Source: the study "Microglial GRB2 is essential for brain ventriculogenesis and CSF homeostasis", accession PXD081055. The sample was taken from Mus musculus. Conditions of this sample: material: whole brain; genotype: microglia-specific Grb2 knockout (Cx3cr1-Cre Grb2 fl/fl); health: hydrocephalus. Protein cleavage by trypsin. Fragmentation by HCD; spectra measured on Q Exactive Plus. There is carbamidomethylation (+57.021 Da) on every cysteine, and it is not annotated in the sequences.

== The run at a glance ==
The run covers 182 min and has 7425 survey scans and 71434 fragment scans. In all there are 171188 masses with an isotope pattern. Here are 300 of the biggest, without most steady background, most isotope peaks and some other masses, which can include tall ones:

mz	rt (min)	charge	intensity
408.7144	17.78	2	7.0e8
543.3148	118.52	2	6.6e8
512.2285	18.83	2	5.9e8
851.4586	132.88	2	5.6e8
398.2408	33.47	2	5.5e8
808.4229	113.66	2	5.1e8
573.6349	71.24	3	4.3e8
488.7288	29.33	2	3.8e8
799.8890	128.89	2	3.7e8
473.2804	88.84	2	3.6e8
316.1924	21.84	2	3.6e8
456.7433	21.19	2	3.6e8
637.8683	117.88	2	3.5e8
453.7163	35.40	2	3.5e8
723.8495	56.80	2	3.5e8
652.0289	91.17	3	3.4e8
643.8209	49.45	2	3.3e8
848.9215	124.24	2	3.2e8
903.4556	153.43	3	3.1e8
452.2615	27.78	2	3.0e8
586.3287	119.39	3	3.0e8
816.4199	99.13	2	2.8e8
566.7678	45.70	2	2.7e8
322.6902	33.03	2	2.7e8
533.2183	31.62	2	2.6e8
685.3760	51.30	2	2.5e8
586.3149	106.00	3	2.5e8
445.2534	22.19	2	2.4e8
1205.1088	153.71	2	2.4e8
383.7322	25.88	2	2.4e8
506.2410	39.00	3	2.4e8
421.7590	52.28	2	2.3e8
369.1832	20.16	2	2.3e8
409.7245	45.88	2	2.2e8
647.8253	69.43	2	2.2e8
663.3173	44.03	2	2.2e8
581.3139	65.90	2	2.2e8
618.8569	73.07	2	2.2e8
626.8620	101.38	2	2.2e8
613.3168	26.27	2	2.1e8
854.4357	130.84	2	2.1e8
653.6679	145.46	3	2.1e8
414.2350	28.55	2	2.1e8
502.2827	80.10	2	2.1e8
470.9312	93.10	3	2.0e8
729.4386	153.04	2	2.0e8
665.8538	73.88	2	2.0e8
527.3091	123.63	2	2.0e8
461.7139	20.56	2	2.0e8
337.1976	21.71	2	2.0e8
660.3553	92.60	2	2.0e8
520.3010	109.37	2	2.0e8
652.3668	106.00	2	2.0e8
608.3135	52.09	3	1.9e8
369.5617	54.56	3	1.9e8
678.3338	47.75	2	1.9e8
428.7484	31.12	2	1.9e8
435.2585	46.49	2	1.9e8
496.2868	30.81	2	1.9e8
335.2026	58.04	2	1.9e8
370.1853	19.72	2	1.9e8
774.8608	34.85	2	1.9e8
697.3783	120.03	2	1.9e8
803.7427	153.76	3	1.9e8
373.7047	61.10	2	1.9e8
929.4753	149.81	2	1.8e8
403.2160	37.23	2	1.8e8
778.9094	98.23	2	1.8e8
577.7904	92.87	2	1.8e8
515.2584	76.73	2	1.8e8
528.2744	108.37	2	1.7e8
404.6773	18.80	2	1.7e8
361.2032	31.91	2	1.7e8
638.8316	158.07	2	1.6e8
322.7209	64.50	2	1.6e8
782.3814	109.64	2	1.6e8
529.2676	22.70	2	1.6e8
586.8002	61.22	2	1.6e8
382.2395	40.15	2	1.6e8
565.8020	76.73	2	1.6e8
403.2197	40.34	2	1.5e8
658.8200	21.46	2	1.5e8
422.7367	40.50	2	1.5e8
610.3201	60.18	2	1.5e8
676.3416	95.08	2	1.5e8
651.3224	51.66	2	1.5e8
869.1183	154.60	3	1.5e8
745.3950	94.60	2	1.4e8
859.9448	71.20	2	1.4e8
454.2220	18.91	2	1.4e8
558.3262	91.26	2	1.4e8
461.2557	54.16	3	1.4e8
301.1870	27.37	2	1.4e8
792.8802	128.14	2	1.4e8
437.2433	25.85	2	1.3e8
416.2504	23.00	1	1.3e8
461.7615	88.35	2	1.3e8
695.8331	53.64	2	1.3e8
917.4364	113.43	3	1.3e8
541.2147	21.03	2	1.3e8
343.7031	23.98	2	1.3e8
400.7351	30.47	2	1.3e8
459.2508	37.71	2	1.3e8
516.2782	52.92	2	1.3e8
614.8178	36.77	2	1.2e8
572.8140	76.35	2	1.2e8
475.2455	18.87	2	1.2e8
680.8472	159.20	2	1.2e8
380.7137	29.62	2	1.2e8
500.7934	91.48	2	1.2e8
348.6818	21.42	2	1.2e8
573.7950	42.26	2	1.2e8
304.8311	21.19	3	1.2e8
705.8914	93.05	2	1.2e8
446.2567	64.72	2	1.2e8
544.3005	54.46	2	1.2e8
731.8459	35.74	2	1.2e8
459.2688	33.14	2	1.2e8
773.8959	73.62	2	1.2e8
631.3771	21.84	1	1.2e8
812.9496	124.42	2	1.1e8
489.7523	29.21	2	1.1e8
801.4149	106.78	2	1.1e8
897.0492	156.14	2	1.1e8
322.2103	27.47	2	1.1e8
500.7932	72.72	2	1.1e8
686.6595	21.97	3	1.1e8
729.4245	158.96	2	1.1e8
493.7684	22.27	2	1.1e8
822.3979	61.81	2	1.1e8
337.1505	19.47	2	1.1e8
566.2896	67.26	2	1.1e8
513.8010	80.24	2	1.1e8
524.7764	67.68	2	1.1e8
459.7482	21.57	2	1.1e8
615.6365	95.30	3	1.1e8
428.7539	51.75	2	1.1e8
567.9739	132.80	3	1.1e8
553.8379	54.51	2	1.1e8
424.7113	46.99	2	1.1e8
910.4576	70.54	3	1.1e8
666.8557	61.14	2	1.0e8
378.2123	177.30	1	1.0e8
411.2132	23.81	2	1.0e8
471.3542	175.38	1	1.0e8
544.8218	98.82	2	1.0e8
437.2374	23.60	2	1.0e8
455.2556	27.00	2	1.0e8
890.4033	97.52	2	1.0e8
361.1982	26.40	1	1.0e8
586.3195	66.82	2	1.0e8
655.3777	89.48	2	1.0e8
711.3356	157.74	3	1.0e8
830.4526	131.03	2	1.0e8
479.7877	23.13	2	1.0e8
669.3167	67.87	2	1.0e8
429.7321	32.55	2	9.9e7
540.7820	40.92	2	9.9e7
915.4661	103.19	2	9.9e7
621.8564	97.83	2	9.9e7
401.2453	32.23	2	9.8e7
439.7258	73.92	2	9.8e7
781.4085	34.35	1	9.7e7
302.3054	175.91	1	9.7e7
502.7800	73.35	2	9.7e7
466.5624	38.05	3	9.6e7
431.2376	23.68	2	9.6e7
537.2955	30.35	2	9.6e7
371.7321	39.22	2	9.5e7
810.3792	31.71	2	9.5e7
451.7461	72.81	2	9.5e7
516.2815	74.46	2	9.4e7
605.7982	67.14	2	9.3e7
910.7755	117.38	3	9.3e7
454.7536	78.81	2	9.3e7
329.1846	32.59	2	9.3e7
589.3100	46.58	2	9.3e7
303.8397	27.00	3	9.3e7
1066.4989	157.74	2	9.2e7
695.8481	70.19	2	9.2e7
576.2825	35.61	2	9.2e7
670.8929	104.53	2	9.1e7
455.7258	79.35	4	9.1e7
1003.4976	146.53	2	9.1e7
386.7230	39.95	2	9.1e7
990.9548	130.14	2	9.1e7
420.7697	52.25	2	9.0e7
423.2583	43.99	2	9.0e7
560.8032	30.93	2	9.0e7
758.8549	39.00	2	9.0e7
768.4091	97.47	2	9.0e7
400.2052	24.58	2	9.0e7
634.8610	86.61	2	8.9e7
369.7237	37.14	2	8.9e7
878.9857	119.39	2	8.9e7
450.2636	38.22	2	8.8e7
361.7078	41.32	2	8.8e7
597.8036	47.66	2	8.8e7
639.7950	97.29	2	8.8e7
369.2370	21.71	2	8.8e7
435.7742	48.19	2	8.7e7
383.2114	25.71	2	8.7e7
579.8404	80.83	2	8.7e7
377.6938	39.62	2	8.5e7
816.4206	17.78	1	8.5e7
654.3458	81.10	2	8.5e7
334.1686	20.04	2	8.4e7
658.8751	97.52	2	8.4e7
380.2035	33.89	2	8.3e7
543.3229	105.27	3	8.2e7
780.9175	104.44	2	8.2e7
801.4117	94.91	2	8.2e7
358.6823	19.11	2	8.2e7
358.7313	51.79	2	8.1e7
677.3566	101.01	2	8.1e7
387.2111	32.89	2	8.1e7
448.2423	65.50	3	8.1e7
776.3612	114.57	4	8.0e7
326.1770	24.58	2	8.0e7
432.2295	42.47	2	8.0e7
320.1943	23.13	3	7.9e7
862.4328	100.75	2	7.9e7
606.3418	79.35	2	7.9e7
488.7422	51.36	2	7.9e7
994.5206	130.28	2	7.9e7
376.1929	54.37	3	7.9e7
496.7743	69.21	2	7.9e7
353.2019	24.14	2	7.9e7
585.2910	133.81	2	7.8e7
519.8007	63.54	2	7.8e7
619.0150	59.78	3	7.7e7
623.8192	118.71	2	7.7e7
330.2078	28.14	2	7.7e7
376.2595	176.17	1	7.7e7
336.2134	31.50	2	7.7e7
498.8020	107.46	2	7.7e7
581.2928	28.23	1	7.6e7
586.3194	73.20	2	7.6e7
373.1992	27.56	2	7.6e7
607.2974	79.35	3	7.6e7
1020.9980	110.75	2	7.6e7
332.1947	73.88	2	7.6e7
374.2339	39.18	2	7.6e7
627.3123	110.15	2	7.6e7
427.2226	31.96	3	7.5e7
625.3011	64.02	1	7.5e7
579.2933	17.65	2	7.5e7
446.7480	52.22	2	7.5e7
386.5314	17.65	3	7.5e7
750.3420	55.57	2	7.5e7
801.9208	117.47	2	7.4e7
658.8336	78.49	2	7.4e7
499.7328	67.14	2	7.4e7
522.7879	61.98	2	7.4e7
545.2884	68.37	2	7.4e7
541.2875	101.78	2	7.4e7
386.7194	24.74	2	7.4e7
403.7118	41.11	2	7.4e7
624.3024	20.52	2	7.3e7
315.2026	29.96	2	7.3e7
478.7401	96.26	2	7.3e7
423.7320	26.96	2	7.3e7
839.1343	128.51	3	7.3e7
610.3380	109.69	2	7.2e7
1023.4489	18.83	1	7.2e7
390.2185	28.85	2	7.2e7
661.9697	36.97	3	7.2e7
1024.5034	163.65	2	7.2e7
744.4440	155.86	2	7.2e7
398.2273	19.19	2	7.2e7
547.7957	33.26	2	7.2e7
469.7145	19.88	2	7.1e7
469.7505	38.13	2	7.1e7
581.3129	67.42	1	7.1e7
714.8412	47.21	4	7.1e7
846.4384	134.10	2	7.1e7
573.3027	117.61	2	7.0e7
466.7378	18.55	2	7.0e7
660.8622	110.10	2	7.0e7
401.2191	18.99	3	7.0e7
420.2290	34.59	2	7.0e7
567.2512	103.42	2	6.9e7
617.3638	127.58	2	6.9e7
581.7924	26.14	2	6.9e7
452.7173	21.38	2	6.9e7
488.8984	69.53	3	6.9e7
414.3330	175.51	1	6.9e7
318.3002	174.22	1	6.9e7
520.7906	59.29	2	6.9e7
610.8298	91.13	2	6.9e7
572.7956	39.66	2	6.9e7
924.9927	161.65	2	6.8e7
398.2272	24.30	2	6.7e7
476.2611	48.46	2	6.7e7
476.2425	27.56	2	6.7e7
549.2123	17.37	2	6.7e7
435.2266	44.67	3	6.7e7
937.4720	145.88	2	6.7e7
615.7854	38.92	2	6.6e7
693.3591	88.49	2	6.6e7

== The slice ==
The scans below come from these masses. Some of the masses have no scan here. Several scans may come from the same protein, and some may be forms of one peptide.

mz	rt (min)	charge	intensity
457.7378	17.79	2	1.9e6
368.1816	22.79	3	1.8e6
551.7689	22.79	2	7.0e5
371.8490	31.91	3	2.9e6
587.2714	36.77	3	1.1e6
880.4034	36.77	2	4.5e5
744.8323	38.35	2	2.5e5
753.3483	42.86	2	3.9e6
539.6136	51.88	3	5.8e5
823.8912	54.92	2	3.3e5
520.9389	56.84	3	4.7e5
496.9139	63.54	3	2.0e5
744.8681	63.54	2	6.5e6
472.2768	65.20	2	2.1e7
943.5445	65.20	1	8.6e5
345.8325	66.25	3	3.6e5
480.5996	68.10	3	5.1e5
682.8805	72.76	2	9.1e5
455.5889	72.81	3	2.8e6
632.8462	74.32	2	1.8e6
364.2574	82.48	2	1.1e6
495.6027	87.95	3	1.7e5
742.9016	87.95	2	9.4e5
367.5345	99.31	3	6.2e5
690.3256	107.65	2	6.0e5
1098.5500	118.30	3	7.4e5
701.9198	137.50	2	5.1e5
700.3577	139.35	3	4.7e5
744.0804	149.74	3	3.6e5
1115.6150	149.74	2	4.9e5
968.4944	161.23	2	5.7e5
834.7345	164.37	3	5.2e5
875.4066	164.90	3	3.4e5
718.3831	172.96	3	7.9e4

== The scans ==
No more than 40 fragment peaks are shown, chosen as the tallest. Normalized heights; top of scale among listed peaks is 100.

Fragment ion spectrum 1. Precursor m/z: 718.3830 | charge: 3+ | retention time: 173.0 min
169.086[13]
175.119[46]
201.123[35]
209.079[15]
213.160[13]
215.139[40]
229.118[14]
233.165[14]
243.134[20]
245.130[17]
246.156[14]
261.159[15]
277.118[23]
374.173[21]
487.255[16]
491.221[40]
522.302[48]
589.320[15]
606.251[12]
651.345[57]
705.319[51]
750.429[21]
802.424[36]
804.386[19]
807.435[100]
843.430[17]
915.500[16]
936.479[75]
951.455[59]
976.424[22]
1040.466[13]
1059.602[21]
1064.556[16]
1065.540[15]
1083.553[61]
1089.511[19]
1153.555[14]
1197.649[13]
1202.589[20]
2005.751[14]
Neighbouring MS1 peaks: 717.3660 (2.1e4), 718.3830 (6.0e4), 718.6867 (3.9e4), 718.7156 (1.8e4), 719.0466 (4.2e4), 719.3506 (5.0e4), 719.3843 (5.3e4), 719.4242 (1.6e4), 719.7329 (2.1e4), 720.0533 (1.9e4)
Call: ELVQPFEILFEGVEYIAR isolated at M+1
Chance of being right: 0.99
Protein: Dipeptidyl peptidase 8 (Dpp8, Q80YA7)
Peak labels: 175.12 = y1 | 201.12 = internal VE-CO | 213.16 = internal LV | 215.14 = a2 | 229.12 = internal VE | 233.17 = internal LF-CO | 243.13 = b2 | 245.13 = internal PF | 246.16 = y2 | 261.16 = internal LF | 277.12 = internal FE | 374.17 = internal PFE | 487.26 = internal PFEI | 522.30 = y4 | 651.35 = y5 | 807.44 = y7 | 843.43 = b7 | 936.48 = y8 | 1065.54 = y9-H2O | 1083.55 = y9

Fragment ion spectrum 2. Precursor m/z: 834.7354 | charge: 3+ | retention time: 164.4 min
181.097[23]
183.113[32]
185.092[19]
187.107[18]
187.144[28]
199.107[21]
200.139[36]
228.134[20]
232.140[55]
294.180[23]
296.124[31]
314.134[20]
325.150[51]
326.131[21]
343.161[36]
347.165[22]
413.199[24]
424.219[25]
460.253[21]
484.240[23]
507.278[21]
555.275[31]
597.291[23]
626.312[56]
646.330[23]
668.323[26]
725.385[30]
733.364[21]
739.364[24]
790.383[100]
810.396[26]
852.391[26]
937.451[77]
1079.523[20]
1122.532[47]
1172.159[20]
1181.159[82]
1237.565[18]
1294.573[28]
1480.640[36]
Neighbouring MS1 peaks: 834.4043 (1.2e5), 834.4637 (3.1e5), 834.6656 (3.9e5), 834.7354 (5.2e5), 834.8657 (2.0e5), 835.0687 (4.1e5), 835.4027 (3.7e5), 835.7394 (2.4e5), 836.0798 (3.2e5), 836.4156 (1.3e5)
Call: [Acetyl]-AAPSEVAAAVLGEGDGGAFGSWLDGR
Chance of being right: 0.99
Protein: Coiled-coil domain-containing protein 43 (Ccdc43, Q9CR29)
Peak labels: 185.09 = b2 | 232.14 = y2 | 296.12 = internal PSE-H2O | 314.13 = internal PSE | 347.17 = y3 | 413.20 = internal PSEV | 460.25 = y4 | 484.24 = internal PSEVA | 555.28 = internal PSEVAA | 597.29 = b6 | 646.33 = y5 | 668.32 = b7 | 733.36 = y6 | 739.36 = b8 | 790.38 = y7 | 810.40 = b9 | 937.45 = y8 | 1122.53 = y11 | 1237.57 = y12 | 1294.57 = y13 | 1480.64 = y15

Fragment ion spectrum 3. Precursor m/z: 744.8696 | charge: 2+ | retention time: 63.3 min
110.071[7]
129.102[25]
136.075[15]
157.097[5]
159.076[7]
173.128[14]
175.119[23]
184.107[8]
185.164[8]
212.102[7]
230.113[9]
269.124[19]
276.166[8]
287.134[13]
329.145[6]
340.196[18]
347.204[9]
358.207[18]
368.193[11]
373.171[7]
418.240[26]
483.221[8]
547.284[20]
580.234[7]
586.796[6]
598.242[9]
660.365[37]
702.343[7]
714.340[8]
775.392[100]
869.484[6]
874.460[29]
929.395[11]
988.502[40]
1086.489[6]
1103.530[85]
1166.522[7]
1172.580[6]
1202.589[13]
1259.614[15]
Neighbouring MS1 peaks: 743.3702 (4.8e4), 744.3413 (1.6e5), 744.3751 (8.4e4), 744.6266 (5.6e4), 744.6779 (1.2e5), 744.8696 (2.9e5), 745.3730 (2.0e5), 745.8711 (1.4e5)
Call: AGTGVDNVDLEAATR
Chance of being right: 0.99
Protein: D-3-phosphoglycerate dehydrogenase (Phgdh, Q61753)
Peak labels: 129.10 = internal GV-CO | 157.10 = internal GV | 159.08 = internal GT | 175.12 = y1 | 212.10 = b3-H2O | 230.11 = b3 | 269.12 = b4-H2O | 276.17 = y2 | 287.13 = b4 | 329.15 = internal VDN | 347.20 = y3 | 368.19 = b5-H2O | 373.17 = internal TGVD | 418.24 = y4 | 483.22 = b6-H2O | 547.28 = y5 | 598.24 = b7-NH3 | 660.37 = y6 | 714.34 = b8 | 775.39 = y7 | 874.46 = y8 | 988.50 = y9 | 1103.53 = y10 | 1202.59 = y11 | 1259.61 = y12

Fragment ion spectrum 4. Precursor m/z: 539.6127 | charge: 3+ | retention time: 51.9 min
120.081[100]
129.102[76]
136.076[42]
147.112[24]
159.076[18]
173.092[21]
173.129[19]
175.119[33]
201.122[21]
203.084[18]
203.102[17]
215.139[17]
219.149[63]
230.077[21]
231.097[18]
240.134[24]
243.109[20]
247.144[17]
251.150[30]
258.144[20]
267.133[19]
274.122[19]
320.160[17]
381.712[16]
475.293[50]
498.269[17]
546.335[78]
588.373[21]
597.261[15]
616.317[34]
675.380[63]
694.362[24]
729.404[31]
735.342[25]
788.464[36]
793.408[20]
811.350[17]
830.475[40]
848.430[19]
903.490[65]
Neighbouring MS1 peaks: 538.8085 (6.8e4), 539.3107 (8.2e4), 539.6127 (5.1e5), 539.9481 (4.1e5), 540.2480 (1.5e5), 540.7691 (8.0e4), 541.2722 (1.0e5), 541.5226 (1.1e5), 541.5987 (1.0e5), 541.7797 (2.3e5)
Compared with scan 3, the neutral mass is about 128.09 Da heavier. Moved by the same mass: scan 3's y3 to 475.29 (y4 here), y4 to 546.34 (y5 here), y5 to 675.38 (y6 here), y6 to 788.46 (y7 here), y7 to 903.49 (y8 here).
Call: AGTGVDNVDLEAATRK
Chance of being right: 0.99
Protein: D-3-phosphoglycerate dehydrogenase (Phgdh, Q61753)
Peak labels: 129.10 = y1-H2O | 147.11 = y1 | 240.13 = internal TGV-H2O | 258.14 = internal TGV | 475.29 = y4 | 546.34 = y5 | 597.26 = b7-H2O | 616.32 = y11^2 | 675.38 = y6 | 694.36 = y13^2 | 788.46 = y7 | 811.35 = b9-H2O | 903.49 = y8

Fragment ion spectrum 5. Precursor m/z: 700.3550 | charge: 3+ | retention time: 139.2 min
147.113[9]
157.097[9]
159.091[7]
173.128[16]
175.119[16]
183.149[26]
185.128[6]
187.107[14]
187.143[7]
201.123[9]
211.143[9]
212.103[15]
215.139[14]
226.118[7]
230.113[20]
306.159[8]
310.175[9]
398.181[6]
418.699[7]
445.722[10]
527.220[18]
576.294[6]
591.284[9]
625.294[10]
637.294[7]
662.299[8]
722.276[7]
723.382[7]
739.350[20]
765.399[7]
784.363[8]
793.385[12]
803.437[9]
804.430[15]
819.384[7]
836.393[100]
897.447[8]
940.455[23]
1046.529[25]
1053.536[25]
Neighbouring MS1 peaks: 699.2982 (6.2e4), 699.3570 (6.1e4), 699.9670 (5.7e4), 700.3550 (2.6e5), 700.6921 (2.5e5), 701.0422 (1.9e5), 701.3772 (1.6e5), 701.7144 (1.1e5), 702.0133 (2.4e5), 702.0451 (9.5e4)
Call: GVSSPDHIFLPIPNWEYK
Chance of being right: 0.99
Protein: Integrin alpha-V (Itgav, P43406)
Peak labels: 147.11 = y1 | 157.10 = b2 | 159.09 = Imm-W | 183.15 = internal LP-CO | 187.11 = internal VS | 211.14 = internal LP | 212.10 = internal PN | 226.12 = b3-H2O | 310.18 = y2 | 398.18 = internal PNW | 418.70 = y6^2 | 625.29 = y4 | 723.38 = internal PDHIFL | 793.39 = b8 | 836.39 = y6 | 940.46 = b9 | 1046.53 = y8 | 1053.54 = b10

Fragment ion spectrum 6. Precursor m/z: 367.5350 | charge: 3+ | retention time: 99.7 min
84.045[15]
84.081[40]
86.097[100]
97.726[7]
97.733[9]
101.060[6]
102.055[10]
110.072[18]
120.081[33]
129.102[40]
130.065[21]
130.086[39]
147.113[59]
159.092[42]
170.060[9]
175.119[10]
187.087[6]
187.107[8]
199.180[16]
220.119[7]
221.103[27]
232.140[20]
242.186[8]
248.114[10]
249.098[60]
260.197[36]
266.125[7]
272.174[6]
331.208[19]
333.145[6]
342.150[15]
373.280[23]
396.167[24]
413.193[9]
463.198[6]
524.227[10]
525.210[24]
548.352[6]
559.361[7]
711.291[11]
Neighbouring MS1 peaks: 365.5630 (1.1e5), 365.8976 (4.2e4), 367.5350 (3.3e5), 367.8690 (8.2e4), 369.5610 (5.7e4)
Call: QHFEWLLK
Chance of being right: 0.99
Protein: Prolyl endopeptidase (Prep, Q9QUR6)
Peak labels: 84.05 = Imm-E-H2O | 84.08 = Imm-K-NH3 | 86.10 = Imm-L/I | 102.06 = Imm-E | 110.07 = Imm-H | 120.08 = Imm-F | 129.10 = y1-H2O | 130.09 = y1-NH3 | 147.11 = y1 | 159.09 = Imm-W | 242.19 = y2-H2O | 248.11 = b2-H2O | 249.10 = b2-NH3 | 260.20 = y2 | 266.13 = b2 | 373.28 = y3 | 396.17 = b3-NH3 | 413.19 = b3 | 463.20 = internal FEW | 524.23 = b4-H2O | 525.21 = b4-NH3 | 559.36 = y4 | 711.29 = b5-NH3

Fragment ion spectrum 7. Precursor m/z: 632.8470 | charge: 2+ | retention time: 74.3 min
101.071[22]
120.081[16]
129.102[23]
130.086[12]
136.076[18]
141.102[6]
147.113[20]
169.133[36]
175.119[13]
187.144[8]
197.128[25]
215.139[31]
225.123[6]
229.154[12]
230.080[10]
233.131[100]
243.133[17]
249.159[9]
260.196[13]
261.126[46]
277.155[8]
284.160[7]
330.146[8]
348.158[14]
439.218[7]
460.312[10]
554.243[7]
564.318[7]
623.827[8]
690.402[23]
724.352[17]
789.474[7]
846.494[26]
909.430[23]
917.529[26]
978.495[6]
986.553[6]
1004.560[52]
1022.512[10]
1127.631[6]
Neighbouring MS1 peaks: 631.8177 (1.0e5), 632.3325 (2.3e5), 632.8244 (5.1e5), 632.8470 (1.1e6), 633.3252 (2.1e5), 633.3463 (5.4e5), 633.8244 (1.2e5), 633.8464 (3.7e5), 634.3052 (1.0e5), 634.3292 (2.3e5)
Call: M[Oxidation]LSAGVTETVLK
Chance of being right: 0.99
Protein: Rap1 GTPase-GDP dissociation stimulator 1 (Rap1gds1, E9Q912)
Peak labels: 129.10 = y1-H2O | 130.09 = y1-NH3 | 147.11 = y1 | 197.13 = b2-CH4SO | 233.13 = a2 | 260.20 = y2 | 261.13 = b2 | 284.16 = b3-CH4SO | 330.15 = b3-H2O | 348.16 = b3 | 460.31 = y4 | 690.40 = y6 | 789.47 = y7 | 846.49 = y8 | 917.53 = y9 | 986.55 = y10-H2O | 1004.56 = y10

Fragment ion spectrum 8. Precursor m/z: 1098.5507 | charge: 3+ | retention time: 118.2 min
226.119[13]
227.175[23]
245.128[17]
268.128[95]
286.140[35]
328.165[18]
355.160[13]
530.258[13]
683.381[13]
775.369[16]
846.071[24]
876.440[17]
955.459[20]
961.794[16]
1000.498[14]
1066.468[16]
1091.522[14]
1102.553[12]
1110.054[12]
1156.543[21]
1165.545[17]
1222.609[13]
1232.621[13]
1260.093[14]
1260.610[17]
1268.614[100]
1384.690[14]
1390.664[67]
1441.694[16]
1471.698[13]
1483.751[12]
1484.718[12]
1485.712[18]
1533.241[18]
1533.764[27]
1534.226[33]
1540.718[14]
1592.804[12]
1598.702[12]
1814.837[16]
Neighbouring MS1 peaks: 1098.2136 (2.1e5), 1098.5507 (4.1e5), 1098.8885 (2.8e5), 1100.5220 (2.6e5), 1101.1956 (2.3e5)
Call: no confident match

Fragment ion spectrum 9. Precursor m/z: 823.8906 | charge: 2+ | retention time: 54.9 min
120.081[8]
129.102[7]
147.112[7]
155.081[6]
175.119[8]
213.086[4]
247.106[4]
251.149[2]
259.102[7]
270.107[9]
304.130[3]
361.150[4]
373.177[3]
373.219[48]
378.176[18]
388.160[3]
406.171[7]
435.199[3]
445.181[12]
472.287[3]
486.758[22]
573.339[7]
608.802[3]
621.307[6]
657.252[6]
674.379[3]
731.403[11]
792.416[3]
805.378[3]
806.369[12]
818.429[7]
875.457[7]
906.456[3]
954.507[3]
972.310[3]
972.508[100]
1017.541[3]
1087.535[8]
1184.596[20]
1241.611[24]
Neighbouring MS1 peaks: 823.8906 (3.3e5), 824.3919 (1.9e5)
Call: SGGGFGPDPGSGTTVPTR
Chance of being right: 0.99
Protein: Sentrin-specific protease 3 (Senp3, Q9EP97)
Peak labels: 120.08 = Imm-F | 155.08 = internal GP | 175.12 = y1 | 213.09 = internal PD | 259.10 = b4 | 270.11 = internal GPD | 373.22 = y3 | 378.18 = a5 | 388.16 = b5-H2O | 406.17 = b5 | 445.18 = b6-H2O | 472.29 = y4 | 486.76 = y10^2 | 573.34 = y5 | 621.31 = y13^2 | 674.38 = y6 | 731.40 = y7 | 818.43 = y8 | 875.46 = y9 | 954.51 = y10-H2O | 972.51 = y10 | 1087.54 = y11 | 1184.60 = y12 | 1241.61 = y13

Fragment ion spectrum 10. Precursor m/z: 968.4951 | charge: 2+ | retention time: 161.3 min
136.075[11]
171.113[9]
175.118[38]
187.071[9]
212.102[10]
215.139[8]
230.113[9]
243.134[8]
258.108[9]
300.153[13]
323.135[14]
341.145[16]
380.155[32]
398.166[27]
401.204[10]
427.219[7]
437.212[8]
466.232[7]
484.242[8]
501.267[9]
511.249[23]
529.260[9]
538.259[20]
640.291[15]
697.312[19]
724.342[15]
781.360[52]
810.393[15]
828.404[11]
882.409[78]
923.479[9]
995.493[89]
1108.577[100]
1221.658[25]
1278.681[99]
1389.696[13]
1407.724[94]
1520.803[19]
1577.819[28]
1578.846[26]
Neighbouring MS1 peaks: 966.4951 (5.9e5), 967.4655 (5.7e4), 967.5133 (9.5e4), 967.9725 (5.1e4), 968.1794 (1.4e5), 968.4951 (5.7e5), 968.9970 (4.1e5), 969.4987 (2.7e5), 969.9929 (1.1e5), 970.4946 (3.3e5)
Call: EGATGLEGLLLTGWTFDR
Chance of being right: 0.99
Protein: Plexin-C1 (Plxnc1, Q9QZC2)
Peak labels: 171.11 = internal GL | 175.12 = y1 | 187.07 = b2 | 215.14 = internal LT | 230.11 = a3 | 243.13 = internal LE | 258.11 = b3 | 300.15 = internal GLE | 341.15 = b4-H2O | 398.17 = b5-H2O | 401.20 = internal TGLE | 437.21 = y3 | 501.27 = a6 | 511.25 = b6-H2O | 529.26 = b6 | 538.26 = y4 | 640.29 = b7-H2O | 697.31 = b8-H2O | 724.34 = y5 | 781.36 = y6 | 810.39 = b9-H2O | 828.40 = b9 | 882.41 = y7 | 923.48 = b10-H2O | 995.49 = y8 | 1108.58 = y9 | 1221.66 = y10 | 1278.68 = y11 | 1407.72 = y12 | 1520.80 = y13 | 1577.82 = y14

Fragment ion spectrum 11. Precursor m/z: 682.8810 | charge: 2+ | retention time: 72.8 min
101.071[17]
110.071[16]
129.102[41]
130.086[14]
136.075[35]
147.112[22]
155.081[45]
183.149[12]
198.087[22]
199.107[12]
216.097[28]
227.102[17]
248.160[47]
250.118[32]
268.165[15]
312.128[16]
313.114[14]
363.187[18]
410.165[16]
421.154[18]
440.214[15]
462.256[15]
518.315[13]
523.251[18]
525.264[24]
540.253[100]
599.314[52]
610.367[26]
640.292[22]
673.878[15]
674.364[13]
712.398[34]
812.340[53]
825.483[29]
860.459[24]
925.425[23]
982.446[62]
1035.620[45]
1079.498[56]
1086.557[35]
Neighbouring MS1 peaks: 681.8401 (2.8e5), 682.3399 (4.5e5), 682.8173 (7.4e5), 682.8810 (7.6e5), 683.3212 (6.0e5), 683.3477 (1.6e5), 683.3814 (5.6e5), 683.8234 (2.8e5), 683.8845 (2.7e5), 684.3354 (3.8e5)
Call: QSNPLLIHVDTK
Chance of being right: 0.99
Protein: Prolyl endopeptidase (Prep, Q9QUR6)
Peak labels: 101.07 = a1 | 110.07 = Imm-H | 129.10 = y1-H2O | 130.09 = y1-NH3 | 147.11 = y1 | 198.09 = b2-H2O | 216.10 = b2 | 248.16 = y2 | 312.13 = b3-H2O | 313.11 = b3-NH3 | 363.19 = y3 | 410.17 = b4-NH3 | 462.26 = y4 | 518.32 = y9^2 | 523.25 = b5-NH3 | 599.31 = y5 | 673.88 = parent-H2O^2 | 674.36 = parent-NH3^2 | 712.40 = y6 | 825.48 = y7 | 1035.62 = y9
Probably co-isolated: GDIPGLGDDGYGTK/2 at m/z 682.82, with 440.21 = b5 | 525.26 = y5 | 640.29 = y6 | 812.34 = y8 | 925.43 = y9 | 982.45 = y10 | 1079.50 = y11

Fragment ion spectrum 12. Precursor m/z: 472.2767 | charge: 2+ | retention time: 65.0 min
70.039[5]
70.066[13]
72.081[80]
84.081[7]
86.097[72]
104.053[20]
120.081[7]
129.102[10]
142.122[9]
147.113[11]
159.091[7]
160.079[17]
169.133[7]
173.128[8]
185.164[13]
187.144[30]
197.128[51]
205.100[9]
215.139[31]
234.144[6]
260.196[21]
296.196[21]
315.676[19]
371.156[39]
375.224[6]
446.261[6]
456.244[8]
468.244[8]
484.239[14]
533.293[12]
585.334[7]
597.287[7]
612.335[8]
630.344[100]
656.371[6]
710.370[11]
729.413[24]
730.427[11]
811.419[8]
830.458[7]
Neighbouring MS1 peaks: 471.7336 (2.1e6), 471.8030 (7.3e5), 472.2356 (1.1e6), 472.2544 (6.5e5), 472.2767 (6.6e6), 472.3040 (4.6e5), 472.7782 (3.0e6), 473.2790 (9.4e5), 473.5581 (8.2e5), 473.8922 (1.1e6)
Call: LTVPSADLK
Chance of being right: 0.99
Protein: Sodium- and chloride-dependent GABA transporter 3 (Slc6a11, P31650)
Peak labels: 70.07 = Imm-P | 72.08 = Imm-V | 84.08 = Imm-K-NH3 | 86.10 = Imm-L/I | 129.10 = y1-H2O | 147.11 = y1 | 187.14 = a2 | 197.13 = b2-H2O | 215.14 = b2 | 260.20 = y2 | 296.20 = b3-H2O | 315.68 = y6^2 | 371.16 = internal PSAD | 375.22 = y3 | 446.26 = y4 | 484.24 = internal PSADL | 533.29 = y5 | 612.34 = y6-H2O | 630.34 = y6 | 729.41 = y7 | 830.46 = y8
Probably co-isolated: MTLESFSK/2 at m/z 471.73, with 234.14 = y2 | 468.24 = y4 | 597.29 = y5 | 710.37 = y6 | 811.42 = y7

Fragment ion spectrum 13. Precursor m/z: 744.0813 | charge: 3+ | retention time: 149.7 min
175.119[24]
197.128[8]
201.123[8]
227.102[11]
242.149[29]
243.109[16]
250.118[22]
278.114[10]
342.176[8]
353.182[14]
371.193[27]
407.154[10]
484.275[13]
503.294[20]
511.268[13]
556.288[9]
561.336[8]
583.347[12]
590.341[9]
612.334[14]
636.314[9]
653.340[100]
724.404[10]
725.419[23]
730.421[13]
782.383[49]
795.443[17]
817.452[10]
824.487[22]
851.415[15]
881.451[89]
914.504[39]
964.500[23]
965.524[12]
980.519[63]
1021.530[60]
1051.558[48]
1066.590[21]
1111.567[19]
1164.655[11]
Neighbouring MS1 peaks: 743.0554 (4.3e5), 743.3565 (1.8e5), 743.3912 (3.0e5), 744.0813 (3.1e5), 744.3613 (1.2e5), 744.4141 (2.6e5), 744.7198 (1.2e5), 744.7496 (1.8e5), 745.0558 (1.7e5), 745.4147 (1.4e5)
Call: LQEIQLVGGQLAVVEPYAFR
Chance of being right: 0.99
Protein: Leucine-rich repeat and immunoglobulin-like domain-containing nogo receptor-interacting protein 1 (Lingo1, Q9D1T0)
Peak labels: 175.12 = y1 | 227.10 = internal EP | 242.15 = b2 | 243.11 = internal GGQ | 342.18 = internal VGGQ | 353.18 = b3-H2O | 371.19 = b3 | 484.28 = b4 | 556.29 = y4 | 612.33 = b5 | 636.31 = y5-NH3 | 653.34 = y5 | 725.42 = b6 | 782.38 = y6 | 824.49 = b7 | 881.45 = y7 | 980.52 = y8 | 1051.56 = y9 | 1066.59 = b10

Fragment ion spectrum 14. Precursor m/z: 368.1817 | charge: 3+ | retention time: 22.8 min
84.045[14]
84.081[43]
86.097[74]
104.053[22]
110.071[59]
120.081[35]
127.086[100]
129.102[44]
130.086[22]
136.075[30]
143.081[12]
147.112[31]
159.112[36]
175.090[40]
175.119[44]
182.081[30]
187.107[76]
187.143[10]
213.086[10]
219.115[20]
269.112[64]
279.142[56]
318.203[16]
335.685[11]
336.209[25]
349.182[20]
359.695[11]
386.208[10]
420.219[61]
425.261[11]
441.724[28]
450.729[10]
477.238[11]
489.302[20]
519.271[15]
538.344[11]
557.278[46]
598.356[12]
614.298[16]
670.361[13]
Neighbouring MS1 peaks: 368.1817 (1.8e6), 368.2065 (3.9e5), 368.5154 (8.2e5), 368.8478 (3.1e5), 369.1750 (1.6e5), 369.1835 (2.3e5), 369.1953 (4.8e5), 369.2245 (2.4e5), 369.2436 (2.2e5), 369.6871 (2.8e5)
Call: AMETLHASSR
Chance of being right: 0.99
Protein: Gamma-aminobutyric acid type B receptor subunit 2 (Gabbr2, Q80T41)
Peak labels: 84.05 = Imm-E-H2O | 86.10 = Imm-L/I | 104.05 = Imm-M | 110.07 = Imm-H | 175.09 = a2 | 175.12 = y1 | 279.14 = y5^2 | 335.69 = y6^2 | 349.18 = y3 | 386.21 = y7^2 | 420.22 = y4 | 441.72 = y8-H2O^2 | 450.73 = y8^2 | 557.28 = y5 | 670.36 = y6

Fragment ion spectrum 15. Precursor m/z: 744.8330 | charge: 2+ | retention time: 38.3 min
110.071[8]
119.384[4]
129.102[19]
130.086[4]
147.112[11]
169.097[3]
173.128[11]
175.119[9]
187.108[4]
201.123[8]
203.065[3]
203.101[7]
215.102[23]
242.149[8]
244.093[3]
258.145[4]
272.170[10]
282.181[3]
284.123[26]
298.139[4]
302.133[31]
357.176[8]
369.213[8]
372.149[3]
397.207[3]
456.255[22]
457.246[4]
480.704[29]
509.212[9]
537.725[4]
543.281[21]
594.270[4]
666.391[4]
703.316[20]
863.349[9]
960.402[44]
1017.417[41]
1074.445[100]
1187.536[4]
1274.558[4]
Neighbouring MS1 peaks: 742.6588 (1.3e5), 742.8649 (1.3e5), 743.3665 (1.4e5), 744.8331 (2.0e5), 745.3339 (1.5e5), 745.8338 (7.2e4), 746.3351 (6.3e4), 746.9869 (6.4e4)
Call: VDSLGGPCCSPSPR
Chance of being right: 0.99
Protein: Isoform 2 of 1-phosphatidylinositol 4,5-bisphosphate phosphodiesterase eta-2 (Plch2, A2AP18-2) (or a close relative)
Peak labels: 173.13 = internal SL-CO | 175.12 = y1 | 187.11 = a2 | 201.12 = internal SL | 203.07 = internal DS | 215.10 = b2 | 258.15 = internal SLG | 272.17 = y2 | 284.12 = b3-H2O | 302.13 = b3 | 397.21 = b4-H2O | 456.26 = y4 | 480.70 = y8^2 | 509.21 = y9^2 | 537.73 = y10^2 | 543.28 = y5 | 594.27 = y11^2 | 703.32 = y6 | 863.35 = y7 | 960.40 = y8 | 1017.42 = y9 | 1074.45 = y10 | 1187.54 = y11 | 1274.56 = y12

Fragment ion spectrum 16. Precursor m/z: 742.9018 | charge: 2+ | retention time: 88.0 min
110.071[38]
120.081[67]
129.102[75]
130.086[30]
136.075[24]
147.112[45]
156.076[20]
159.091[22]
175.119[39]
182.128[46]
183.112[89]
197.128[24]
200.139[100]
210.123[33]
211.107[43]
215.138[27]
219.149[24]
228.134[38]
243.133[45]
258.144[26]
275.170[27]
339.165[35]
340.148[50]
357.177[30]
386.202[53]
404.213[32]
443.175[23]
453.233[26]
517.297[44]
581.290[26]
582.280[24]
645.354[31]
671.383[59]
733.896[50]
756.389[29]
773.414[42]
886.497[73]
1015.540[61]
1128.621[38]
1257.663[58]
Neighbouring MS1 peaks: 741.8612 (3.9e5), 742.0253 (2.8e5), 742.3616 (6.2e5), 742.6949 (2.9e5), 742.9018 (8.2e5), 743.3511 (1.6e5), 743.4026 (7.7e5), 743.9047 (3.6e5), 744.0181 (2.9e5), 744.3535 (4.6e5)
Call: QVELELQQIEQK
Chance of being right: 0.99
Protein: Vacuolar protein sorting-associated protein 52 homolog (Vps52, Q8C754)
Peak labels: 129.10 = y1-H2O | 130.09 = y1-NH3 | 147.11 = y1 | 200.14 = a2 | 210.12 = b2-H2O | 211.11 = b2-NH3 | 215.14 = internal EL-CO | 228.13 = b2 | 243.13 = internal EL | 258.14 = y2-NH3 | 275.17 = y2 | 339.17 = b3-H2O | 340.15 = b3-NH3 | 357.18 = b3 | 386.20 = y3-H2O | 404.21 = y3 | 453.23 = b4-NH3 | 517.30 = y4 | 581.29 = b5-H2O | 582.28 = b5-NH3 | 645.35 = y5 | 733.90 = parent-H2O^2 | 756.39 = y6-NH3 | 773.41 = y6 | 886.50 = y7 | 1015.54 = y8 | 1128.62 = y9 | 1257.66 = y10

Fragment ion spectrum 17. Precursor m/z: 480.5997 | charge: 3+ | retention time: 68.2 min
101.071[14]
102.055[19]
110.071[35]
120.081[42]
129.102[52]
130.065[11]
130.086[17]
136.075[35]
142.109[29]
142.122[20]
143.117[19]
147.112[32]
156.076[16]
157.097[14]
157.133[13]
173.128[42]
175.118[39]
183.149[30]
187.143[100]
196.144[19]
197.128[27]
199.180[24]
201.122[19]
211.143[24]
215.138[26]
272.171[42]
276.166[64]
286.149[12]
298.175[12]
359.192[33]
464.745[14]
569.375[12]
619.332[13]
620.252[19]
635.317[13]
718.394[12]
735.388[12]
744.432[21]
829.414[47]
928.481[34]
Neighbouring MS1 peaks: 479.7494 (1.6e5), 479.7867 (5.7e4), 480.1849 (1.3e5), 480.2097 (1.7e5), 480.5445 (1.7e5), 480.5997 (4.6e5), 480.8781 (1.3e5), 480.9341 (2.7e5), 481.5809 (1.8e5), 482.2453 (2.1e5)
Call: LTSPIVSTHLDTR
Chance of being right: 0.90
Protein: Ankyrin repeat domain-containing protein 13D (Ankrd13d, Q6PD24)
Peak labels: 110.07 = Imm-H | 175.12 = y1 | 187.14 = a2 | 197.13 = b2-H2O | 215.14 = b2 | 276.17 = y2 | 298.18 = internal SPI | 464.75 = y8^2 | 829.41 = y7 | 928.48 = y8

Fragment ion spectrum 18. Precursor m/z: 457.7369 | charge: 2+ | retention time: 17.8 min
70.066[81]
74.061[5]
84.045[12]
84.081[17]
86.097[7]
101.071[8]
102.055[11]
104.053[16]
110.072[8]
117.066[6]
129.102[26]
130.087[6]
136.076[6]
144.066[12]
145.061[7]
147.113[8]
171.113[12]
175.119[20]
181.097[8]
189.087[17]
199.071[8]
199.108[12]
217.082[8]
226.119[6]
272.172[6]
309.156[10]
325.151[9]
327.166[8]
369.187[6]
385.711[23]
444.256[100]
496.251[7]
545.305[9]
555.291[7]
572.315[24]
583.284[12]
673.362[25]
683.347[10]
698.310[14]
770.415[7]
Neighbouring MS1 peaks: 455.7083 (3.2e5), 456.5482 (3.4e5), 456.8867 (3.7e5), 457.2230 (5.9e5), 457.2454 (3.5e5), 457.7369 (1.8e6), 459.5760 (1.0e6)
Call: SGPTQPTAR
Chance of being right: 0.99
Protein: Microtubule-associated protein 1S (Map1s, Q8C052)
Peak labels: 70.07 = Imm-P | 74.06 = Imm-T | 84.05 = Imm-Q-NH3 | 101.07 = Imm-Q | 117.07 = a2 | 145.06 = b2 | 171.11 = internal PT-CO | 175.12 = y1 | 181.10 = internal PT-H2O | 199.11 = internal PT | 226.12 = internal QP | 309.16 = internal PTQ-H2O | 325.15 = b4-H2O | 327.17 = internal PTQ | 385.71 = y7^2 | 444.26 = y4 | 555.29 = y5-NH3 | 572.32 = y5 | 673.36 = y6 | 770.42 = y7

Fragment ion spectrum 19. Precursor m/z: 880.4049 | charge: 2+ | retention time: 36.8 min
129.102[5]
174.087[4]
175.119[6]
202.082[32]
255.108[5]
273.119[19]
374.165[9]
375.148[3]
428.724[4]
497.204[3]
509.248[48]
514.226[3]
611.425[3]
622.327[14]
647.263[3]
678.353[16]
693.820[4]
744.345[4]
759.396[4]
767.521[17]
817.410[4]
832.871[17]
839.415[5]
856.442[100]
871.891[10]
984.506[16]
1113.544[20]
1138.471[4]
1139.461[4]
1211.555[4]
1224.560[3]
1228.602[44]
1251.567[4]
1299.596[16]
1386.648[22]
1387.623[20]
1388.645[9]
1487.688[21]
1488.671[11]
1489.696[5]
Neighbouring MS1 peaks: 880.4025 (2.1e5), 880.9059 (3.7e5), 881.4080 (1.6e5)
Call: NSATSADEQPHIGNYR
Chance of being right: 0.99
Protein: Serine/threonine-protein kinase MARK2 (Mark2, Q05512)
Peak labels: 174.09 = a2 | 175.12 = y1 | 202.08 = b2 | 255.11 = b3-H2O | 273.12 = b3 | 374.17 = b4 | 375.15 = internal TSAD | 509.25 = y4 | 514.23 = b6-H2O | 622.33 = y5 | 647.26 = b7 | 693.82 = y12^2 | 744.35 = y13^2 | 759.40 = y6 | 839.42 = y7-NH3 | 856.44 = y7 | 871.89 = parent-NH3^2 | 984.51 = y8 | 1113.54 = y9 | 1138.47 = b11 | 1211.56 = y10-NH3 | 1251.57 = b12 | 1299.60 = y11 | 1386.65 = y12 | 1487.69 = y13

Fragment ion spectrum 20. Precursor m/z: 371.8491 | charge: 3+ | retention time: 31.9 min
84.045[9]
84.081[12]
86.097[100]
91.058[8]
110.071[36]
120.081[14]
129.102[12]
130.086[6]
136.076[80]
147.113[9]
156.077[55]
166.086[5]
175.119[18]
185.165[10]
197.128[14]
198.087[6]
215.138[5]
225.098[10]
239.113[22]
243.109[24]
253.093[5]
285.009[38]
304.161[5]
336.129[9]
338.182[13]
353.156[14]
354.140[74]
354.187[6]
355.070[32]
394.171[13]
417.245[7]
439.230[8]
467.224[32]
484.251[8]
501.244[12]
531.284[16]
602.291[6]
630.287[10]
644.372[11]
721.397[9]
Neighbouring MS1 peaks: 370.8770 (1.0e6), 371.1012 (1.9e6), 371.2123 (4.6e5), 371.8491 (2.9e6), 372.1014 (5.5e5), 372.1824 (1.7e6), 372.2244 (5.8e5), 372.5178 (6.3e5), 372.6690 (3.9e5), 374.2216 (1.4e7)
Call: THDLYIQSH
Chance of being right: 0.99
Protein: Guanine deaminase (Gda, Q9R111)
Peak labels: 84.05 = Imm-Q-NH3 | 86.10 = Imm-L/I | 110.07 = Imm-H | 136.08 = Imm-Y | 156.08 = y1 | 225.10 = y2-H2O | 239.11 = b2 | 243.11 = y2 | 253.09 = internal HD | 336.13 = b3-H2O | 353.16 = y3-H2O | 354.14 = b3 | 439.23 = a4 | 467.22 = b4 | 484.25 = y4 | 602.29 = a5 | 630.29 = b5

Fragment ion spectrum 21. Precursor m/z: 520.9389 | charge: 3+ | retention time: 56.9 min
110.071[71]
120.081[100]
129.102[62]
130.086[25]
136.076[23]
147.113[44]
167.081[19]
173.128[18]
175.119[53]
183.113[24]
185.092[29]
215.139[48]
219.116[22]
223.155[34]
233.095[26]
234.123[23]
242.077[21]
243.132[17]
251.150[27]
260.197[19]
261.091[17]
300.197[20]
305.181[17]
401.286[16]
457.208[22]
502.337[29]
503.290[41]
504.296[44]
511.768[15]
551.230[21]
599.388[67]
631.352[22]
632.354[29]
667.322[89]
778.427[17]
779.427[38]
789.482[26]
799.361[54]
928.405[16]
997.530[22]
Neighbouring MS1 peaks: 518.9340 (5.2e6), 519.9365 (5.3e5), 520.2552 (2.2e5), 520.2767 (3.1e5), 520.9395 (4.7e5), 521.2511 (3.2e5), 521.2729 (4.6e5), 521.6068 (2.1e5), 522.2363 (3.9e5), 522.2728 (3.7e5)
Call: VPEHTPADDPTLLR
Chance of being right: 0.90
Protein: Translation initiation factor eIF2B subunit delta (Eif2b4, Q61749)
Peak labels: 110.07 = Imm-H | 175.12 = y1 | 300.20 = y5^2 | 401.29 = y3 | 502.34 = y4 | 599.39 = y5 | 997.53 = y9

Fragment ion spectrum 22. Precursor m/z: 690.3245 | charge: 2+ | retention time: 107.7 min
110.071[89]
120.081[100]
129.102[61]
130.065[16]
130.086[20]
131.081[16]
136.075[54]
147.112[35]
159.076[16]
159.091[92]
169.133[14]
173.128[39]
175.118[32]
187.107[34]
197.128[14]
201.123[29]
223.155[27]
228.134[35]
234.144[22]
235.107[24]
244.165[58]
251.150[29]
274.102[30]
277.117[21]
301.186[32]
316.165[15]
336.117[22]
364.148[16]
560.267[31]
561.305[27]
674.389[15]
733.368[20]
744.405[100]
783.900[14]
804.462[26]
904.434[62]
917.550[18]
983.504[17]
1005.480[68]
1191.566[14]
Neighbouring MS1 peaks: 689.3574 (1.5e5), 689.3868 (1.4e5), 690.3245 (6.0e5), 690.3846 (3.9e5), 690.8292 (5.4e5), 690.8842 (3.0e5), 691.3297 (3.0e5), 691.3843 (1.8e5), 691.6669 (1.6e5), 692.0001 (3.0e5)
Call: STWTCPMEVLR
Chance of being right: 0.99
Protein: Guanine deaminase (Gda, Q9R111)
Peak labels: 159.09 = Imm-W | 175.12 = y1 | 744.41 = y6 | 904.43 = y7 | 1005.48 = y8 | 1191.57 = y9

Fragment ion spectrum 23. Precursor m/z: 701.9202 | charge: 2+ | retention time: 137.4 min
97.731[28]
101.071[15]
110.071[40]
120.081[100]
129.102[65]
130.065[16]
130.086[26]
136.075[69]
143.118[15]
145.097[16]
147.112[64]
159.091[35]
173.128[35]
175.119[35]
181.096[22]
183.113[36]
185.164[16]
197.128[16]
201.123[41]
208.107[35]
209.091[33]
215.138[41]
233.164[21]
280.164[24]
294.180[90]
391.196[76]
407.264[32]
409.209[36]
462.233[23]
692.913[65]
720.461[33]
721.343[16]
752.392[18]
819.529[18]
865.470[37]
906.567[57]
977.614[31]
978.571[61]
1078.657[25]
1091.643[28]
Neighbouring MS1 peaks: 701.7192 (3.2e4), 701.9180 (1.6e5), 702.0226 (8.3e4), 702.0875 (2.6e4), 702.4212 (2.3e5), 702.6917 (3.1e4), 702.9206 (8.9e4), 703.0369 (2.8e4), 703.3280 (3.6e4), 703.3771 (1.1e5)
Call: QPVTASVSLLIFK
Chance of being right: 0.99
Protein: Enoyl-[acyl-carrier-protein] reductase, mitochondrial (Mecr, Q9DCS3)
Peak labels: 101.07 = a1 | 120.08 = Imm-F | 129.10 = y1-H2O | 130.09 = y1-NH3 | 147.11 = y1 | 173.13 = internal VT-CO | 183.11 = internal VT-H2O | 197.13 = internal PV | 201.12 = internal VT | 208.11 = b2-H2O | 209.09 = b2-NH3 | 294.18 = y2 | 407.26 = y3 | 409.21 = b4-NH3 | 692.91 = parent-H2O^2 | 720.46 = y6 | 752.39 = b8-H2O | 819.53 = y7 | 865.47 = b9-H2O | 906.57 = y8 | 977.61 = y9 | 978.57 = b10-H2O | 1078.66 = y10 | 1091.64 = b11-H2O

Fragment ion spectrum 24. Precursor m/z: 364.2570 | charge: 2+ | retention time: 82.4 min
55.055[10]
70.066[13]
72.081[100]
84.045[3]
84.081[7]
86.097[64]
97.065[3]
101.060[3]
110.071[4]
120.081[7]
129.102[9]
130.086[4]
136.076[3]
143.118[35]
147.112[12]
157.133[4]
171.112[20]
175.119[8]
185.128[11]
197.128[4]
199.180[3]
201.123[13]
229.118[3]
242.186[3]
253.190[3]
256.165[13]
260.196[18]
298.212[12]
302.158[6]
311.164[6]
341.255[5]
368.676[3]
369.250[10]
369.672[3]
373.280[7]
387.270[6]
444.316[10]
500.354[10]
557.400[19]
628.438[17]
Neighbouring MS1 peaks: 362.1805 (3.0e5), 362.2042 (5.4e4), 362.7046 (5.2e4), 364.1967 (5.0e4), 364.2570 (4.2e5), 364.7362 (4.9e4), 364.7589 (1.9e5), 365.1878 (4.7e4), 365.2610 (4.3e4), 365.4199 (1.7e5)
Call: VALAILK
Chance of being right: 0.65
Competing matches: VALALLK [0.35]
Protein: TBC1 domain family member 24 (Tbc1d24, Q3UUG6) (or a close relative)
Peak labels (best match): 72.08 = Imm-V | 84.08 = Imm-K-NH3 | 86.10 = Imm-L/I | 129.10 = y1-H2O | 130.09 = y1-NH3 | 143.12 = a2 | 147.11 = y1 | 157.13 = internal AL-CO | 171.11 = b2 | 185.13 = internal AL | 242.19 = y2-H2O | 256.17 = internal ALA | 260.20 = y2 | 298.21 = internal LAI | 369.25 = internal ALAI | 373.28 = y3 | 444.32 = y4 | 557.40 = y5 | 628.44 = y6

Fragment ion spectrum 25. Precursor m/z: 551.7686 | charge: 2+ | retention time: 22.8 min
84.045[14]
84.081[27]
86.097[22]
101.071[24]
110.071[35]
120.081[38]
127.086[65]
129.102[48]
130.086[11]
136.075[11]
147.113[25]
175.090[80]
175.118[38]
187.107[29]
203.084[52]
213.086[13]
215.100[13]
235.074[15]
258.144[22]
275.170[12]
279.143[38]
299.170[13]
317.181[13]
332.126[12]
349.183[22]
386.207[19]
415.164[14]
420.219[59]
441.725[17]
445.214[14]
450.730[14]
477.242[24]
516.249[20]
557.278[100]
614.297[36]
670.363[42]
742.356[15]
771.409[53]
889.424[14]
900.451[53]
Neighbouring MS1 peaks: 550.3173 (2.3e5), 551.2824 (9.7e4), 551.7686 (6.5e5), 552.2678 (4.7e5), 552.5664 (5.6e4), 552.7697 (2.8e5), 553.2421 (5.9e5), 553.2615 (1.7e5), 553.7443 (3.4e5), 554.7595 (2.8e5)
The same neutral mass as scan 14, in a different charge state and at about the same time. The peaks in common include scan 14's y1, y3, y4, y5, y5^2, y6, y7^2 and y8^2.
Call: AMETLHASSR
Chance of being right: 0.99
Protein: Gamma-aminobutyric acid type B receptor subunit 2 (Gabbr2, Q80T41)
Peak labels: 84.05 = Imm-E-H2O | 86.10 = Imm-L/I | 110.07 = Imm-H | 175.09 = a2 | 175.12 = y1 | 203.08 = b2 | 279.14 = y5^2 | 332.13 = b3 | 349.18 = y3 | 386.21 = y7^2 | 415.16 = b4-H2O | 420.22 = y4 | 441.73 = y8-H2O^2 | 450.73 = y8^2 | 516.25 = y9^2 | 557.28 = y5 | 670.36 = y6 | 771.41 = y7 | 900.45 = y8

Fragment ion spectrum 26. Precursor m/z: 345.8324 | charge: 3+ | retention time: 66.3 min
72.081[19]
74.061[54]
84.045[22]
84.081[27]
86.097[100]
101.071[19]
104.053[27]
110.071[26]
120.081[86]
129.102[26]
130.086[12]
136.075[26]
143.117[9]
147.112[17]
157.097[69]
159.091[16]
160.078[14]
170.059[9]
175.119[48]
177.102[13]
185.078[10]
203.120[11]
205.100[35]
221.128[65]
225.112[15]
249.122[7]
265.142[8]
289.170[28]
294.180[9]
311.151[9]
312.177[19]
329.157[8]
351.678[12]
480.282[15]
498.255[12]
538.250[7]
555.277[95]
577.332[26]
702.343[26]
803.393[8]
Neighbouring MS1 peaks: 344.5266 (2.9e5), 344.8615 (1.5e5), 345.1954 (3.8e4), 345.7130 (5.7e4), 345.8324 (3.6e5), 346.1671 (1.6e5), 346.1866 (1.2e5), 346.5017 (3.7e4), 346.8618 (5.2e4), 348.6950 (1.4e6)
Call: TMTFGWHR
Chance of being right: 0.99
Protein: Probable proton-coupled zinc antiporter SLC30A3 (Slc30a3, P97441)
Peak labels: 74.06 = a1 | 104.05 = Imm-M | 110.07 = Imm-H | 120.08 = Imm-F | 159.09 = Imm-W | 175.12 = y1 | 205.10 = a2 | 221.13 = internal TF-CO | 249.12 = internal TF | 312.18 = y2 | 351.68 = y5^2 | 498.26 = y3 | 538.25 = y4-NH3 | 555.28 = y4 | 702.34 = y5 | 803.39 = y6

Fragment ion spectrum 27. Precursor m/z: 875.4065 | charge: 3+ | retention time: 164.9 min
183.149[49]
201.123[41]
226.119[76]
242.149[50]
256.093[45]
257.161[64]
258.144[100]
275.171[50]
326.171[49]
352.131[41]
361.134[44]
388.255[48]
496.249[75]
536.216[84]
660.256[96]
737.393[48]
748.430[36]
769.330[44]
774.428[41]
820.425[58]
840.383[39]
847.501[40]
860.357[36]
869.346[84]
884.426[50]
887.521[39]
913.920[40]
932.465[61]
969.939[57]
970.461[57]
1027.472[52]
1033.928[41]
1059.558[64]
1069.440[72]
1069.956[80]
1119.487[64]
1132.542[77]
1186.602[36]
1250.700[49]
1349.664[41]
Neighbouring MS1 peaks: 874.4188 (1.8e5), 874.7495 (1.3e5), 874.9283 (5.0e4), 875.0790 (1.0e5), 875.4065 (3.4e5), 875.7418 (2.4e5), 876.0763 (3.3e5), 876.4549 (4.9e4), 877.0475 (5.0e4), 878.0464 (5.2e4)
Call: ASDSPIDLFYGDFVGDISEAVIQK + a calcium ion in place of two protons (+37.947 Da) (site open)
Chance of being right: 0.40
Competing matches: something unlisted [0.60]
Protein: Guanine deaminase (Gda, Q9R111), if the peptide is right
Peak labels: 256.09 = b3-H2O | 257.16 = y2-H2O | 258.14 = y2-NH3 | 275.17 = y2 | 326.17 = internal PID | 361.13 = b4 | 388.26 = y3 | 774.43 = y7 | 887.52 = y8 | 1027.47 = y18^2 | 1059.56 = y10 | 1132.54 = y20^2

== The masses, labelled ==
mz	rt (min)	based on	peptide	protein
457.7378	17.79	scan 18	SGPTQPTAR	Map1s
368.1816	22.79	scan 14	AMETLHASSR	Gabbr2
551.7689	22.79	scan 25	AMETLHASSR	Gabbr2
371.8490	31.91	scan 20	THDLYIQSH	Gda
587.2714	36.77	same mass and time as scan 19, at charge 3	NSATSADEQPHIGNYR	Mark2
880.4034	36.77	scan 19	NSATSADEQPHIGNYR	Mark2
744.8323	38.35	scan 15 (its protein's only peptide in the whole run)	VDSLGGPCCSPSPR	Plch2 (or a close relative) (rests on one peptide)
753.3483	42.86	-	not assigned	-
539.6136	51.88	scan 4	AGTGVDNVDLEAATRK	Phgdh
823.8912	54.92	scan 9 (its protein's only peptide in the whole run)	SGGGFGPDPGSGTTVPTR	Senp3 (rests on one peptide)
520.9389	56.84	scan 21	VPEHTPADDPTLLR	Eif2b4
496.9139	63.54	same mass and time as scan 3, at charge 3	AGTGVDNVDLEAATR	Phgdh
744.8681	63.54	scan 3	AGTGVDNVDLEAATR	Phgdh
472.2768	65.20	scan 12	LTVPSADLK	Slc6a11
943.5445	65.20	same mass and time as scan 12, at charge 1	LTVPSADLK	Slc6a11
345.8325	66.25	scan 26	TMTFGWHR	Slc30a3
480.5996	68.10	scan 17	LTSPIVSTHLDTR	Ankrd13d
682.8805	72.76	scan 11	QSNPLLIHVDTK	Prep
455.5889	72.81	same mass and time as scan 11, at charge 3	QSNPLLIHVDTK	Prep
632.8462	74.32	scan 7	M[Oxidation]LSAGVTETVLK	Rap1gds1
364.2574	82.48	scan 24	VALAILK (I or L uncertain)	Tbc1d24 (or a close relative)
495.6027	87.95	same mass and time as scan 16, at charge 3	QVELELQQIEQK	Vps52
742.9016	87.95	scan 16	QVELELQQIEQK	Vps52
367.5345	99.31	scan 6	QHFEWLLK	Prep
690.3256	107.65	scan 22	STWTCPMEVLR	Gda
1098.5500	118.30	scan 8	not assigned	-
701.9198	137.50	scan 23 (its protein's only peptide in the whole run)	QPVTASVSLLIFK	Mecr (rests on one peptide)
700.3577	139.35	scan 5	GVSSPDHIFLPIPNWEYK	Itgav
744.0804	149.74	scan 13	LQEIQLVGGQLAVVEPYAFR	Lingo1
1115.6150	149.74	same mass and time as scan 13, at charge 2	LQEIQLVGGQLAVVEPYAFR	Lingo1
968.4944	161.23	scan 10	EGATGLEGLLLTGWTFDR	Plxnc1
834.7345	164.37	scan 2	[Acetyl]-AAPSEVAAAVLGEGDGGAFGSWLDGR	Ccdc43
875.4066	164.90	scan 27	ASDSPIDLFYGDFVGDISEAVIQK, carrying a calcium ion in place of two protons (+37.947 Da) at an undetermined site (only a guess)	Gda, if the peptide is right
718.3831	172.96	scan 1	ELVQPFEILFEGVEYIAR isolated at M+1	Dpp8

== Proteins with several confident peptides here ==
- Scans 3 and 4: 2 peptides of D-3-phosphoglycerate dehydrogenase (Phgdh, Q61753). These scans cover residues 76-91 of its 533 residues.
- Scans 6 and 11: 2 peptides of Prolyl endopeptidase (Prep, Q9QUR6). These scans cover residues 606-613 and 666-677 of its 710 residues.
- Scans 20 and 22: 2 peptides of Guanine deaminase (Gda, Q9R111). These scans cover residues 20-30 and 232-240 of its 454 residues. Scan 27 may belong here too.